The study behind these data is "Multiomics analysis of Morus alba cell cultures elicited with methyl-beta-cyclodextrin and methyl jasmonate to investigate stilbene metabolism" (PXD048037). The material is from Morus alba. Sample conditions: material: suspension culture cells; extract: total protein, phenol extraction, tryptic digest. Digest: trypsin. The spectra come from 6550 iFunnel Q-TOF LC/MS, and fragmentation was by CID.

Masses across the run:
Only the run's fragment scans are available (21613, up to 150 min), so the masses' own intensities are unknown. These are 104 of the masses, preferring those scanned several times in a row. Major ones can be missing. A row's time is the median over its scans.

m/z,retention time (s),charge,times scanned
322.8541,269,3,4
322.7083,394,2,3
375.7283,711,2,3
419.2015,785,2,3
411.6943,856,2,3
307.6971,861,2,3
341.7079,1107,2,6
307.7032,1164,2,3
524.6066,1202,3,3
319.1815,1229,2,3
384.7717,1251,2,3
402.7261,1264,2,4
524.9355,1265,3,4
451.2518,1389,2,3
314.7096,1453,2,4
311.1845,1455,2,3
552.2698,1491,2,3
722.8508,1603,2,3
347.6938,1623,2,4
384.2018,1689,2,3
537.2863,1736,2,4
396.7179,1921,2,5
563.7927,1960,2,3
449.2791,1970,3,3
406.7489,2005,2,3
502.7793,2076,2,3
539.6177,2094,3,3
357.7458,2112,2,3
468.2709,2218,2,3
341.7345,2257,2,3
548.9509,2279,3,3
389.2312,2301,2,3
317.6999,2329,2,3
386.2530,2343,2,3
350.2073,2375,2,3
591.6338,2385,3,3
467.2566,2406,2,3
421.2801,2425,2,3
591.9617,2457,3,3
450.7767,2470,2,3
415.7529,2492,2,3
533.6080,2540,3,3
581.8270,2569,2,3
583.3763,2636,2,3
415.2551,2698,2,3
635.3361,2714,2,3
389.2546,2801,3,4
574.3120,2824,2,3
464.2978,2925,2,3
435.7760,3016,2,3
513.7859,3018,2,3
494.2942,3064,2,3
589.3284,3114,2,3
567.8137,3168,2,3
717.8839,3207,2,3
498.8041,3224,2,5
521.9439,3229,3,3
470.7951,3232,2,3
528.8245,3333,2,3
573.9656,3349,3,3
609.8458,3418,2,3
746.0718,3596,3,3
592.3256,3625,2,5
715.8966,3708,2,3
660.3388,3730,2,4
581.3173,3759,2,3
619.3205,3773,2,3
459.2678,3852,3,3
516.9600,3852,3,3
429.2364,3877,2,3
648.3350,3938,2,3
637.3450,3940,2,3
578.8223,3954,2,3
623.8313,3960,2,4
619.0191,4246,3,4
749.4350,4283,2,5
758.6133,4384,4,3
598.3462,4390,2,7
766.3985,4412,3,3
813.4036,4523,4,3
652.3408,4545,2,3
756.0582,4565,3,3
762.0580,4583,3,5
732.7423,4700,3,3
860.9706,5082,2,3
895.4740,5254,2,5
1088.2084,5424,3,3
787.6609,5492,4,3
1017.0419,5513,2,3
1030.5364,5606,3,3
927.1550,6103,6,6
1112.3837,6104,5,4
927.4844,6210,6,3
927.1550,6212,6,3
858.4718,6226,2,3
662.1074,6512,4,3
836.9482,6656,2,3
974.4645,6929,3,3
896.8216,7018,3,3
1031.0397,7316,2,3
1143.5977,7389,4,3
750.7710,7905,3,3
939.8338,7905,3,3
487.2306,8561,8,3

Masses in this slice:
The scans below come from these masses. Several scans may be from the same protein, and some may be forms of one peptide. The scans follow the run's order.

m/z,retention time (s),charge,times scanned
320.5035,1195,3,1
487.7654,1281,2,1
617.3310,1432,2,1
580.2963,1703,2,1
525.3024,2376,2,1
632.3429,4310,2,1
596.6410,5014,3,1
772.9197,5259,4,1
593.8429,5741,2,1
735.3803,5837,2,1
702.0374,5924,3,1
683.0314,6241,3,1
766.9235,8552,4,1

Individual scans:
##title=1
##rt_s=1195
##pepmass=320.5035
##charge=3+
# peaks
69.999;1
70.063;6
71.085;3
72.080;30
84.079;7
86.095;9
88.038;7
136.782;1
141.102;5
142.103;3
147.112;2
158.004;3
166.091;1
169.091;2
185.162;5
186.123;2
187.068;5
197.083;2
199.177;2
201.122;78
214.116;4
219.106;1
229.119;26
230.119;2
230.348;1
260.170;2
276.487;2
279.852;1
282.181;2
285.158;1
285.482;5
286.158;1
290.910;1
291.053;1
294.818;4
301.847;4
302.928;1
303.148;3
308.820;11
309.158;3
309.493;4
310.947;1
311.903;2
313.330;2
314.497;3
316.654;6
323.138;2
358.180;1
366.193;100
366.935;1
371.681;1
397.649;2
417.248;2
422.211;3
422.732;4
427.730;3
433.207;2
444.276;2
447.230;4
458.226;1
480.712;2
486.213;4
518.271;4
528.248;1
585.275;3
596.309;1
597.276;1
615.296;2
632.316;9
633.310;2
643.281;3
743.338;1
Fragment ions: no assignments
Top candidate: unassigned

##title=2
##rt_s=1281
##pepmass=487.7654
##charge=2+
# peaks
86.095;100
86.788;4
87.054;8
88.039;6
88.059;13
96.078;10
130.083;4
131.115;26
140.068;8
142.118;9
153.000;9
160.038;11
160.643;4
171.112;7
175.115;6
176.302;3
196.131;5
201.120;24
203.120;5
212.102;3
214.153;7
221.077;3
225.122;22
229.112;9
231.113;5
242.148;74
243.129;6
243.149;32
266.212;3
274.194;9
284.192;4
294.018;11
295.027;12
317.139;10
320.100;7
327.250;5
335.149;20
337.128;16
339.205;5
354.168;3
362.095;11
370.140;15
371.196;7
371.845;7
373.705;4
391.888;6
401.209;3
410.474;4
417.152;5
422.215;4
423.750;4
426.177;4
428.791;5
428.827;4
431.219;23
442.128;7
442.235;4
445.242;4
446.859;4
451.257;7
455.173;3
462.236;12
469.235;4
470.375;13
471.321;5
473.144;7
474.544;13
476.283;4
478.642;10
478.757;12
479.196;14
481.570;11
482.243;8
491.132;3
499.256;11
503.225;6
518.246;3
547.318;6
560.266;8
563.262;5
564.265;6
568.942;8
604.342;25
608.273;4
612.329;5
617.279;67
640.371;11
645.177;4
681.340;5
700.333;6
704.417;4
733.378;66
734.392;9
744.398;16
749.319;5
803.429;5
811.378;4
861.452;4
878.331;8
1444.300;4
Fragment ions:
86.095 L/I immonium
214.153 a(2)
225.122 b(2)-NH3
242.148 b(2)
354.168 b(3)-NH3
371.196 b(3)
422.215 y(8)-H2O++
431.219 y(8)++
476.283 y(4)
478.757 prec-H2O++
499.256 b(5)
547.318 y(5)
604.342 y(6)
612.329 b(6)
733.378 y(7)
861.452 y(8)
Top candidate: LQEGALSTR 99%

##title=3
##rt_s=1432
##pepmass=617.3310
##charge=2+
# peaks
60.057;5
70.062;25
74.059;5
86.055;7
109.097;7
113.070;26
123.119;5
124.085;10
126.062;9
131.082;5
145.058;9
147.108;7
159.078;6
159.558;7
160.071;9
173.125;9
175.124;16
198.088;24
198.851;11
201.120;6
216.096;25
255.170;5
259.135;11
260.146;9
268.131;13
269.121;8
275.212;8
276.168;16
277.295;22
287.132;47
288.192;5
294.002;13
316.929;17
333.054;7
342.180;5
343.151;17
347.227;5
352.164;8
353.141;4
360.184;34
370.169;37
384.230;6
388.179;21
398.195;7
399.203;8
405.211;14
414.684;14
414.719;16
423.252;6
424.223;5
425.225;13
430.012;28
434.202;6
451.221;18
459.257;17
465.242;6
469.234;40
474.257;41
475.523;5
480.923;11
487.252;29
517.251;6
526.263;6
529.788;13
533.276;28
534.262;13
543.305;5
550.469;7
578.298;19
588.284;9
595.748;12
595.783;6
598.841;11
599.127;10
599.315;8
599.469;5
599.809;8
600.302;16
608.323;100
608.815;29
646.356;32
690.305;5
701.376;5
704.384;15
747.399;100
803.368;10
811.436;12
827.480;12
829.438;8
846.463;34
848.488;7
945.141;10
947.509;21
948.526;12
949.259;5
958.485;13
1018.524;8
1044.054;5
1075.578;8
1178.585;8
Fragment ions:
74.059 T immonium
131.082 a(2)
159.078 b(2)
198.088 b(3)-H2O
216.096 b(3)
259.135 y(2)-NH3
269.121 b(4)-H2O
276.168 y(2)
287.132 b(4)
360.184 a(5)
370.169 b(5)-H2O
388.179 b(5)
405.211 y(3)
459.257 a(6)
469.234 b(6)-H2O
474.257 y(8)++
487.252 b(6)
533.276 y(4)
608.323 prec-H2O++
608.815 prec-NH3++
646.356 y(5)
701.376 b(8)
747.399 y(6)
811.436 b(9)-H2O
829.438 b(9)
846.463 y(7)
947.509 y(8)
958.485 b(10)
1075.578 y(10)
Top candidate: ASGATVTIQETR 90%

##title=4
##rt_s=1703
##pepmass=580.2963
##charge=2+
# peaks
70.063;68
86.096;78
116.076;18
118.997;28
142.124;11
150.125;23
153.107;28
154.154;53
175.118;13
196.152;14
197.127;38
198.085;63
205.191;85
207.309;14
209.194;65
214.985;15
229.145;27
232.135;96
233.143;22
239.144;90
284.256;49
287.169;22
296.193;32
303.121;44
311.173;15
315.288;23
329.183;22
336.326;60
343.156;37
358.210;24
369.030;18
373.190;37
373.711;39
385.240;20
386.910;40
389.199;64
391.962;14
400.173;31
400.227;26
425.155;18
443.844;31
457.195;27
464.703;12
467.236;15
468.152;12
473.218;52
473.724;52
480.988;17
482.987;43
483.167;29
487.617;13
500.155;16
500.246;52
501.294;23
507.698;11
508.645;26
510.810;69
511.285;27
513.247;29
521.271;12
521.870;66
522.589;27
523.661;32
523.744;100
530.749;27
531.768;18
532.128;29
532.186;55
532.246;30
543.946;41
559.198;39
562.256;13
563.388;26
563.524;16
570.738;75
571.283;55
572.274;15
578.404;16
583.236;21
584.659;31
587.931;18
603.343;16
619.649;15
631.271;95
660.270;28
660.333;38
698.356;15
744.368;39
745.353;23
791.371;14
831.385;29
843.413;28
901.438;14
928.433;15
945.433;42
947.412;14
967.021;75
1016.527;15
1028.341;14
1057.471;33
Fragment ions:
86.096 L/I immonium
175.118 y(1)
197.127 b(2)-H2O
232.135 y(2)
311.173 b(3)-H2O
329.183 b(3)
464.703 y(8)-NH3++
473.218 y(8)++
473.724 y(8)++ isotope
500.246 y(4)
511.285 b(5)-H2O
523.744 y(9)++
571.283 prec-H2O++
631.271 y(5)
660.333 b(6)
744.368 y(6)
791.371 b(7)
831.385 y(7)
928.433 b(8)
945.433 y(8)
Top candidate: LTNSLMMHGR 90%

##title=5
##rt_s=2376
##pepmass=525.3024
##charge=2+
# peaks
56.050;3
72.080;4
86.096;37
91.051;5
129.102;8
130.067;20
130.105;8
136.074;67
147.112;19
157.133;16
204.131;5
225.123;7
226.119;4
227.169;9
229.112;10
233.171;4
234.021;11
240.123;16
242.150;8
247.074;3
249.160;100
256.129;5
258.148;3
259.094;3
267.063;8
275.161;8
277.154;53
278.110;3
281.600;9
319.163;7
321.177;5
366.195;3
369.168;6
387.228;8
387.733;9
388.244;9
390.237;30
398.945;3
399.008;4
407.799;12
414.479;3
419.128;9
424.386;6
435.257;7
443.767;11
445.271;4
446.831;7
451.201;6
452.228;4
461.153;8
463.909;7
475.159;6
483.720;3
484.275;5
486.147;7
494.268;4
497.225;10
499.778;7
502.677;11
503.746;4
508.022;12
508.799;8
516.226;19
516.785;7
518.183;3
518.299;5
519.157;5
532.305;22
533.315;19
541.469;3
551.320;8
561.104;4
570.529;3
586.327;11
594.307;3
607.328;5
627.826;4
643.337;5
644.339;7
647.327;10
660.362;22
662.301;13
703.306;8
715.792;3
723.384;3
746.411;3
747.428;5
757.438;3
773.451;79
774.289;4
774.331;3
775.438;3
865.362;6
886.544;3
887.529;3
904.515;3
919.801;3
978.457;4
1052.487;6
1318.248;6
Fragment ions:
86.096 L/I immonium
129.102 y(1)-H2O
136.074 Y immonium
147.112 y(1)
242.150 internal LQ
249.160 a(2)
258.148 y(2)-NH3
277.154 b(2)
387.228 y(7)++
390.237 b(3)
435.257 y(8)-NH3++
443.767 y(8)++
445.271 y(4)
516.785 prec-NH3++
518.299 b(4)
532.305 y(5)
643.337 y(6)-NH3
644.339 b(6)-H2O
660.362 y(6)
757.438 b(7)-H2O
773.451 y(7)
775.438 b(7)
886.544 y(8)
Top candidate: YLLQSGLQK 99%

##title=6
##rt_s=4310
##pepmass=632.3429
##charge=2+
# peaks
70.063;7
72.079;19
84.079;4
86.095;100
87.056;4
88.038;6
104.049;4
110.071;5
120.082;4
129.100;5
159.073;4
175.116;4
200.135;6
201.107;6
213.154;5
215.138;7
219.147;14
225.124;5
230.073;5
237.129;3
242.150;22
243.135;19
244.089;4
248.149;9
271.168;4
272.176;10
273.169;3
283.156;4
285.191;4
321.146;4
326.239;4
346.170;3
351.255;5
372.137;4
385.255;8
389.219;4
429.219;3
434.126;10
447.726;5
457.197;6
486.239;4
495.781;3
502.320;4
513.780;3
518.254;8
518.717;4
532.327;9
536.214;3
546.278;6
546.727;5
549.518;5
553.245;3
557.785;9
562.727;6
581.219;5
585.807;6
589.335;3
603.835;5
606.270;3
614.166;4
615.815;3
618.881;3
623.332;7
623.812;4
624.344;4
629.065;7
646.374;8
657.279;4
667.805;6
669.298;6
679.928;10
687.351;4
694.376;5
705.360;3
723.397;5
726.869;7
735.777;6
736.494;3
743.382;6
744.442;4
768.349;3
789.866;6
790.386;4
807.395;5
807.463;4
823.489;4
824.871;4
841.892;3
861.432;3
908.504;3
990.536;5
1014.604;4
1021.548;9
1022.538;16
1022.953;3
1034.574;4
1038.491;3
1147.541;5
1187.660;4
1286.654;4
Fragment ions:
70.063 P immonium
72.079 V immonium
86.095 L/I immonium
120.082 F immonium
175.116 y(1)
215.138 a(2)
225.124 b(2)-H2O
243.135 b(2)
272.176 y(2)
385.255 y(3)
532.327 y(4)
623.332 prec-H2O++
1021.548 y(9)
Top candidate: IEGGEFVFLPR 99%

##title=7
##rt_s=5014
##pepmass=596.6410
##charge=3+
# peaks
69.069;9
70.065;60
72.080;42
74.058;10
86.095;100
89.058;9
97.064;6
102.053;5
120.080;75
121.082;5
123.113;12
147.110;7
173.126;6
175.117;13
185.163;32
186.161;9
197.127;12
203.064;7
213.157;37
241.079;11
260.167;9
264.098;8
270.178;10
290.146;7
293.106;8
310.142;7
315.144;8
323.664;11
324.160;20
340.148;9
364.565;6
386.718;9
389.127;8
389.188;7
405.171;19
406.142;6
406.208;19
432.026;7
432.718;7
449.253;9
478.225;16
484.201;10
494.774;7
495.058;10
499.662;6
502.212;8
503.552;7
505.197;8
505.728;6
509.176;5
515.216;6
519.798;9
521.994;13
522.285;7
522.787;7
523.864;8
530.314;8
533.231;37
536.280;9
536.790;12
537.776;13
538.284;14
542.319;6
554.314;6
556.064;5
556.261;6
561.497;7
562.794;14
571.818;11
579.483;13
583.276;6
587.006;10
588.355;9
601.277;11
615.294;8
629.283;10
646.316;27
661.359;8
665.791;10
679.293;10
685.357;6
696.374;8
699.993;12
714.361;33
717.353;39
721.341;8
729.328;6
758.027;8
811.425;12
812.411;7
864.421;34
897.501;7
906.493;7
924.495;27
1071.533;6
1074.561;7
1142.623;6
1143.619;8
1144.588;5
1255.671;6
Fragment ions:
70.065 P immonium
72.080 V immonium
86.095 L/I immonium
120.080 F immonium
121.082 F immonium isotope
175.117 y(1)
185.163 a(2)
213.157 b(2)
270.178 b(3)
290.146 y(2)
315.144 y(5)-NH3++
323.664 y(5)++
405.171 y(3)
432.718 y(7)++
515.216 y(4)-H2O
533.231 y(4)
537.776 y(9)++
583.276 b(6)-H2O
601.277 b(6)
629.283 y(5)-NH3
646.316 y(5)
714.361 b(7)
717.353 y(6)
811.425 b(8)
864.421 y(7)
906.493 b(9)-H2O
924.495 b(9)
1074.561 y(9)
1142.623 b(11)
1143.619 b(11) isotope
1255.671 b(12)
Top candidate: VLGSEDLPIFALQDDR 90%

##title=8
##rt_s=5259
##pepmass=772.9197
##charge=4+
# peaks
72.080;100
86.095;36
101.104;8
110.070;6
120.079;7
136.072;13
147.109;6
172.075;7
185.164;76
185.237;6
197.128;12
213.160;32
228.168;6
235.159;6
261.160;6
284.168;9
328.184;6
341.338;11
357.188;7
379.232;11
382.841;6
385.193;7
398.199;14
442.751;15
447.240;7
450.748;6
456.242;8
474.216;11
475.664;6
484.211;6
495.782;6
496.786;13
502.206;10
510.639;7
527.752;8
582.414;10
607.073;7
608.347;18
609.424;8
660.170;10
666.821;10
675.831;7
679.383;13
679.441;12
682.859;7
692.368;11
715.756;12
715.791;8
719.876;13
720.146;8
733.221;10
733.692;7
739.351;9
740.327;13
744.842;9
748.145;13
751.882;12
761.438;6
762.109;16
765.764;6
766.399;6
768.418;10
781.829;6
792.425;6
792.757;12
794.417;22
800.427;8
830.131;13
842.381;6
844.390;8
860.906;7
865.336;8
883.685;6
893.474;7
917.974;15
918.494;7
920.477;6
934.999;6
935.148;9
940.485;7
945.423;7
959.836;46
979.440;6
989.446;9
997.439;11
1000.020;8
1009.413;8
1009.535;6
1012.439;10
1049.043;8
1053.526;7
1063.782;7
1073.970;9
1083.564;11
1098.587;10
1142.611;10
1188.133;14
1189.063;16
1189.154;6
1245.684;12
Relative to scan 7, the neutral mass is about 1300.75 Da heavier. Shared peaks include that scan's b(2) and b(11). Moved by the same mass, divided by the ion's charge: scan 7's y(9)++ to 1188.133 (y(22)++ here).
Fragment ions:
72.080 V immonium
86.095 L/I immonium
110.070 H immonium
120.079 F immonium
185.164 a(2)
213.160 b(2)
284.168 y(2)
328.184 internal VVE
447.240 y(9)++
496.786 y(10)++
608.347 y(6)
719.876 y(27)++++
748.145 y(28)++++
768.418 prec-H2O++++
792.425 y(22)+++
792.757 y(22)+++ isotope
794.417 y(8)
830.131 y(23)+++
893.474 y(9)
934.999 b(17)++
940.485 y(26)+++
1009.535 y(19)++
1049.043 b(19)++
1098.587 b(20)++
1142.611 b(11)
1188.133 y(22)++
Top candidate: VLGSEDLPIFALQDDRVVEVVGEPAGVHK 90%

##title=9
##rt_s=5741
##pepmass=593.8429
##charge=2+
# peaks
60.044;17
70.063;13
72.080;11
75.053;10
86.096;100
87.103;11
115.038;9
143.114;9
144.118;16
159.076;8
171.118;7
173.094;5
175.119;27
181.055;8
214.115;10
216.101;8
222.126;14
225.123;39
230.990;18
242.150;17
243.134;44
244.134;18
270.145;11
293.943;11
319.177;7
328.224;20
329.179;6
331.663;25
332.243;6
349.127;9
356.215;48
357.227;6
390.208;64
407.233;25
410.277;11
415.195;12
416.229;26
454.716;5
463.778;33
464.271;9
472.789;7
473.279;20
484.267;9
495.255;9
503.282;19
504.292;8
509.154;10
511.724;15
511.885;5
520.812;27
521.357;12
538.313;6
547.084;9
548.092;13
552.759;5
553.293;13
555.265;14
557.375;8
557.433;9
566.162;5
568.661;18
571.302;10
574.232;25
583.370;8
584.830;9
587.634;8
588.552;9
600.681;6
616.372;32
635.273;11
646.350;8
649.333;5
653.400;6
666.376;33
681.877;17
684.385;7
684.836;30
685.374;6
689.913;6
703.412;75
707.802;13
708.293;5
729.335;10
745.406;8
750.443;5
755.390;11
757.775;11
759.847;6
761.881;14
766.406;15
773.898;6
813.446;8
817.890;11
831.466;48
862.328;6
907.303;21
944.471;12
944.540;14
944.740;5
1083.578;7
Fragment ions:
60.044 S immonium
86.096 L/I immonium
175.119 y(1)
225.123 b(2)-H2O
242.150 internal LQ
243.134 b(2)
328.224 a(3)
329.179 internal LQS
356.215 b(3)
390.208 y(3)
407.233 y(7)-H2O++
463.778 y(8)-H2O++
464.271 y(8)-NH3++
472.789 y(8)++
520.812 y(9)-NH3++
553.293 b(5)-H2O
571.302 b(5)
584.830 prec-H2O++
616.372 y(5)
666.376 b(6)-H2O
684.385 b(6)
703.412 y(6)
813.446 y(7)-H2O
831.466 y(7)
944.540 y(8)
Top candidate: [Acetyl]-SLLQSLLSQR 99%

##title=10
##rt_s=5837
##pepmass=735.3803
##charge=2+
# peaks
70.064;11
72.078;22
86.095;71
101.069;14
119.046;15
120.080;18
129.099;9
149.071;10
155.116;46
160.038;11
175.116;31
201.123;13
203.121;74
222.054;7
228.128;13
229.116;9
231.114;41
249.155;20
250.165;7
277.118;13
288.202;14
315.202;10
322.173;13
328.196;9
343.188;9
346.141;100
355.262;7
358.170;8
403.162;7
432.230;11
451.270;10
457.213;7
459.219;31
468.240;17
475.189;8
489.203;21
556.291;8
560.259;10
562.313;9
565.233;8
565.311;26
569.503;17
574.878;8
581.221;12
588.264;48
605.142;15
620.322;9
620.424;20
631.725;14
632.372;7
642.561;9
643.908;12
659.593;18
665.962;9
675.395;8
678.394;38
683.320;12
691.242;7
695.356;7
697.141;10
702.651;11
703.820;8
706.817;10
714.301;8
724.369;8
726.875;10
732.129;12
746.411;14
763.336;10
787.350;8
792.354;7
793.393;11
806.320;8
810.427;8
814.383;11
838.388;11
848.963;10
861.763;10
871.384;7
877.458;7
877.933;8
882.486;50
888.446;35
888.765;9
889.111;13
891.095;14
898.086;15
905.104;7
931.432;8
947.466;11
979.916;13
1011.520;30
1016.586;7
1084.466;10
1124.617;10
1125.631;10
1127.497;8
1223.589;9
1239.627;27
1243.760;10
Fragment ions:
72.078 V immonium
86.095 L/I immonium
120.080 F immonium
175.116 y(1)
201.123 internal DL-CO
203.121 a(2)
229.116 internal DL
231.114 b(2)
288.202 y(2)
346.141 b(3)
451.270 y(3)
459.219 b(4)
565.311 y(4)
588.264 b(5)
620.322 y(10)++
678.394 y(5)
726.875 prec-NH3++
792.354 b(7)
882.486 y(7)
1011.520 y(8)
1124.617 y(9)
1239.627 y(10)
Top candidate: VMDLEGFLNYIR 75%

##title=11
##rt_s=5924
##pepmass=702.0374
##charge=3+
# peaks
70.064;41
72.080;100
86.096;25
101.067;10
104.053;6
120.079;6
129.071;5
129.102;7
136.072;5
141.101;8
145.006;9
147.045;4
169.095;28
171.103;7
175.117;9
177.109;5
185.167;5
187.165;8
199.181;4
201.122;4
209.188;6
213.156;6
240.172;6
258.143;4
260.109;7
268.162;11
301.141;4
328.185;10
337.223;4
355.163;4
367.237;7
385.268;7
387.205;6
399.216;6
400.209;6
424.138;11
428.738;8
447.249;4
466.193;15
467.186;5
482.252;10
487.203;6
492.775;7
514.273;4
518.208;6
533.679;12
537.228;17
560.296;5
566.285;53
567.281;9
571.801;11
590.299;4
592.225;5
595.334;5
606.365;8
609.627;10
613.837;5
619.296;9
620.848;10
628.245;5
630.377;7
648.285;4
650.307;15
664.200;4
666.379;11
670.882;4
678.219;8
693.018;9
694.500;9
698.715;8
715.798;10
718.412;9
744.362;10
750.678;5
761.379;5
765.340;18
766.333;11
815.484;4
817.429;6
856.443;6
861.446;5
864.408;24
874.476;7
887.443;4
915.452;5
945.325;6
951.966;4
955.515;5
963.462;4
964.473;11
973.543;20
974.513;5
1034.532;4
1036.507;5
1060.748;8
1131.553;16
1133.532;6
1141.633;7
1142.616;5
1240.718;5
Fragment ions:
70.064 P immonium
72.080 V immonium
86.096 L/I immonium
104.053 M immonium
120.079 F immonium
175.117 y(1)
185.167 a(2)
213.156 b(2)
328.185 internal VDL
367.237 internal VPAV
466.193 y(3)
537.228 y(4)
566.285 y(10)++
650.307 y(5)
765.340 y(6)
817.429 b(7)
856.443 b(8)-H2O
864.408 y(7)
874.476 b(8)
955.515 b(9)-H2O
963.462 y(8)
973.543 b(9)
1034.532 y(9)
1131.553 y(10)
1141.633 b(11)
1240.718 b(12)
Top candidate: VLLQDFTGVPAVVDLAC[Carbamidomethyl]MR 99%

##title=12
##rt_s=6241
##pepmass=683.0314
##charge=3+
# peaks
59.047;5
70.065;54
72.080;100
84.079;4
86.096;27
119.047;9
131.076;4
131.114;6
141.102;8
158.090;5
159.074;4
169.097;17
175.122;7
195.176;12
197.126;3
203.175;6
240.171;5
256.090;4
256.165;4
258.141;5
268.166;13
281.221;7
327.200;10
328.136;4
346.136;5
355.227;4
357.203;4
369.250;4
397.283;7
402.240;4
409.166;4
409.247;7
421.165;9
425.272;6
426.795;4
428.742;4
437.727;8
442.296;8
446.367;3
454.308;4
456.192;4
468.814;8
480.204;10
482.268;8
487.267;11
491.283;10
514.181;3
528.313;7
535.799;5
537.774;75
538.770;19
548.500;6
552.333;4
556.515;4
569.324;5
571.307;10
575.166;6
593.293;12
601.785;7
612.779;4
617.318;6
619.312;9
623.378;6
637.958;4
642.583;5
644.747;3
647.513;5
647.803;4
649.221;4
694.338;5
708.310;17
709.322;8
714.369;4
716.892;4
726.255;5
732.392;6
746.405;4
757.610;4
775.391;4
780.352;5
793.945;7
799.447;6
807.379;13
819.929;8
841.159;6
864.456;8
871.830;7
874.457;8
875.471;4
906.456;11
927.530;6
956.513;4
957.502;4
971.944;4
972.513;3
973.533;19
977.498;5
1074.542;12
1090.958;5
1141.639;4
Against scan 11, this peptide measures about 57.02 Da lighter. Recurring here: that scan's b(8), b(9), b(11) and y(1). Shifted by that mass: scan 11's y(3) to 409.166, y(4) to 480.204, y(5) to 593.293, y(6) to 708.310, y(7) to 807.379.
Fragment ions:
70.065 P immonium
72.080 V immonium
86.096 L/I immonium
141.102 internal PA-CO
158.090 y(1)-NH3
159.074 internal TG
169.097 internal PA
175.122 y(1)
197.126 internal VP
268.166 internal VPA
409.166 y(3)
454.308 b(4)
480.204 y(4)
537.774 y(10)++
569.324 b(5)
593.293 y(5)
708.310 y(6)
799.447 b(7)-H2O
807.379 y(7)
874.457 b(8)
906.456 y(8)
956.513 b(9)-NH3
973.533 b(9)
977.498 y(9)
1074.542 y(10)
1141.639 b(11)
Top candidate: VLLQDFTGVPAVVDLACMR 99%

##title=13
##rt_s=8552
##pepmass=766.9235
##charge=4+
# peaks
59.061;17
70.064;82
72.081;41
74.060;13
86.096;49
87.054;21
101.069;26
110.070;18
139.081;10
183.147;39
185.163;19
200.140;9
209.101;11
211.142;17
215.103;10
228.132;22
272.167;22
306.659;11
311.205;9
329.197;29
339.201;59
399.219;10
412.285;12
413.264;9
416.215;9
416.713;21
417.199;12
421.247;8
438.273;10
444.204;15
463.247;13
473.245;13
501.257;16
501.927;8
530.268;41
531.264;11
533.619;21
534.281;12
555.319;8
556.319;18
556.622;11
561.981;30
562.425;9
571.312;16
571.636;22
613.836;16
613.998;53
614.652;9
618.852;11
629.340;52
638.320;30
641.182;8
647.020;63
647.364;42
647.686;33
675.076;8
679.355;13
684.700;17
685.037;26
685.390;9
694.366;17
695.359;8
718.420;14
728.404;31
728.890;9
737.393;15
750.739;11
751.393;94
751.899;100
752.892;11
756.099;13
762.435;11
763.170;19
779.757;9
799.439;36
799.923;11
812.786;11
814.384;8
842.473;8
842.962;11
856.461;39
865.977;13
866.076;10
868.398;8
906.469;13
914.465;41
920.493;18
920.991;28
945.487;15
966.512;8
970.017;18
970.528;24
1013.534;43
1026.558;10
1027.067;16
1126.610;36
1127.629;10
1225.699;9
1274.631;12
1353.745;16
Fragment ions:
70.064 P immonium
72.081 V immonium
74.060 T immonium
86.096 L/I immonium
87.054 N immonium
101.069 Q immonium
110.070 H immonium
183.147 internal PI-CO
200.140 internal LN-CO
209.101 b(2)
211.142 internal PI
215.103 internal VD
228.132 internal LN
272.167 y(2)
306.659 y(6)-NH3++
329.197 y(3)
339.201 internal PIQ
416.713 b(7)++
438.273 internal LNPI
444.204 internal TDLN
463.247 b(12)+++
473.245 b(8)++
501.257 b(13)+++
530.268 y(5)
533.619 b(14)+++
571.312 b(15)+++
613.998 b(16)+++
629.340 y(6)
647.020 b(17)+++
694.366 b(12)++
695.359 b(6)
728.404 y(7)
751.393 b(13)++
751.899 b(13)++ isotope
779.757 b(21)+++
799.439 y(8)
799.923 b(14)++
812.786 b(22)+++
856.461 b(15)++
914.465 y(9)
920.493 b(16)++
920.991 b(16)++ isotope
945.487 b(8)
970.017 b(17)++
970.528 b(17)++ isotope
1013.534 y(10)
1026.558 b(18)++
1027.067 b(18)++ isotope
1126.610 y(11)
1225.699 y(12)
1274.631 b(11)
1353.745 y(13)
Top candidate: HAMEIIHLLTDLNPIQVIVDAVVNSGPR 99%

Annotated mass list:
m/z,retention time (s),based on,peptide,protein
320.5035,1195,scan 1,no label,-
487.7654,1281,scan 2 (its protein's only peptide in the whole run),LQEGALSTR,Periplasmic beta-glucosidase (W9QEU9) (rests on one peptide)
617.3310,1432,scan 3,ASGATVTIQETR,Poly(RC)-binding protein 1 (W9RHP7)
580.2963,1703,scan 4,LTNSLMMHGR,40S ribosomal protein S5 (W9RQK6)
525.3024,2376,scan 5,YLLQSGLQK,Aconitate hydratase (W9RLC6)
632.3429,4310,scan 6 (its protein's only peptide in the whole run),IEGGEFVFLPR,UBX domain-containing protein 1 (W9RP67) (rests on one peptide)
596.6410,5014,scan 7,VLGSEDLPIFALQDDR,Poly(RC)-binding protein 1 (W9RHP7)
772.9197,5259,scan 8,VLGSEDLPIFALQDDRVVEVVGEPAGVHK,Poly(RC)-binding protein 1 (W9RHP7)
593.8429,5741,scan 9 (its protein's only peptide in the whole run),[Acetyl]-SLLQSLLSQR,SHSP domain-containing protein (W9QYS1) (rests on one peptide)
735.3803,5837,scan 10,VMDLEGFLNYIR (uncertain),-
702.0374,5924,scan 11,VLLQDFTGVPAVVDLAC[Carbamidomethyl]MR,Aconitate hydratase (W9RLC6)
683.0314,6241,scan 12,VLLQDFTGVPAVVDLACMR,Aconitate hydratase (W9RLC6)
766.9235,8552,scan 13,HAMEIIHLLTDLNPIQVIVDAVVNSGPR,40S ribosomal protein S5 (W9RQK6)

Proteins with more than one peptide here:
- Scans 3, 7 and 8: 3 peptides of Poly(RC)-binding protein 1 (L484_024555, W9RHP7, Morus notabilis). These scans cover residues 197-225 and 373-384 of its 462 residues.
- Scans 4 and 13: 2 peptides of 40S ribosomal protein S5 (L484_012437, W9RQK6, Morus notabilis). These scans cover residues 72-81 and 95-122 of its 204 residues.
- Scans 5, 11 and 12: 2 peptides of Aconitate hydratase (L484_001993, W9RLC6, Morus notabilis). These scans cover residues 149-167 and 525-533 of its 938 residues.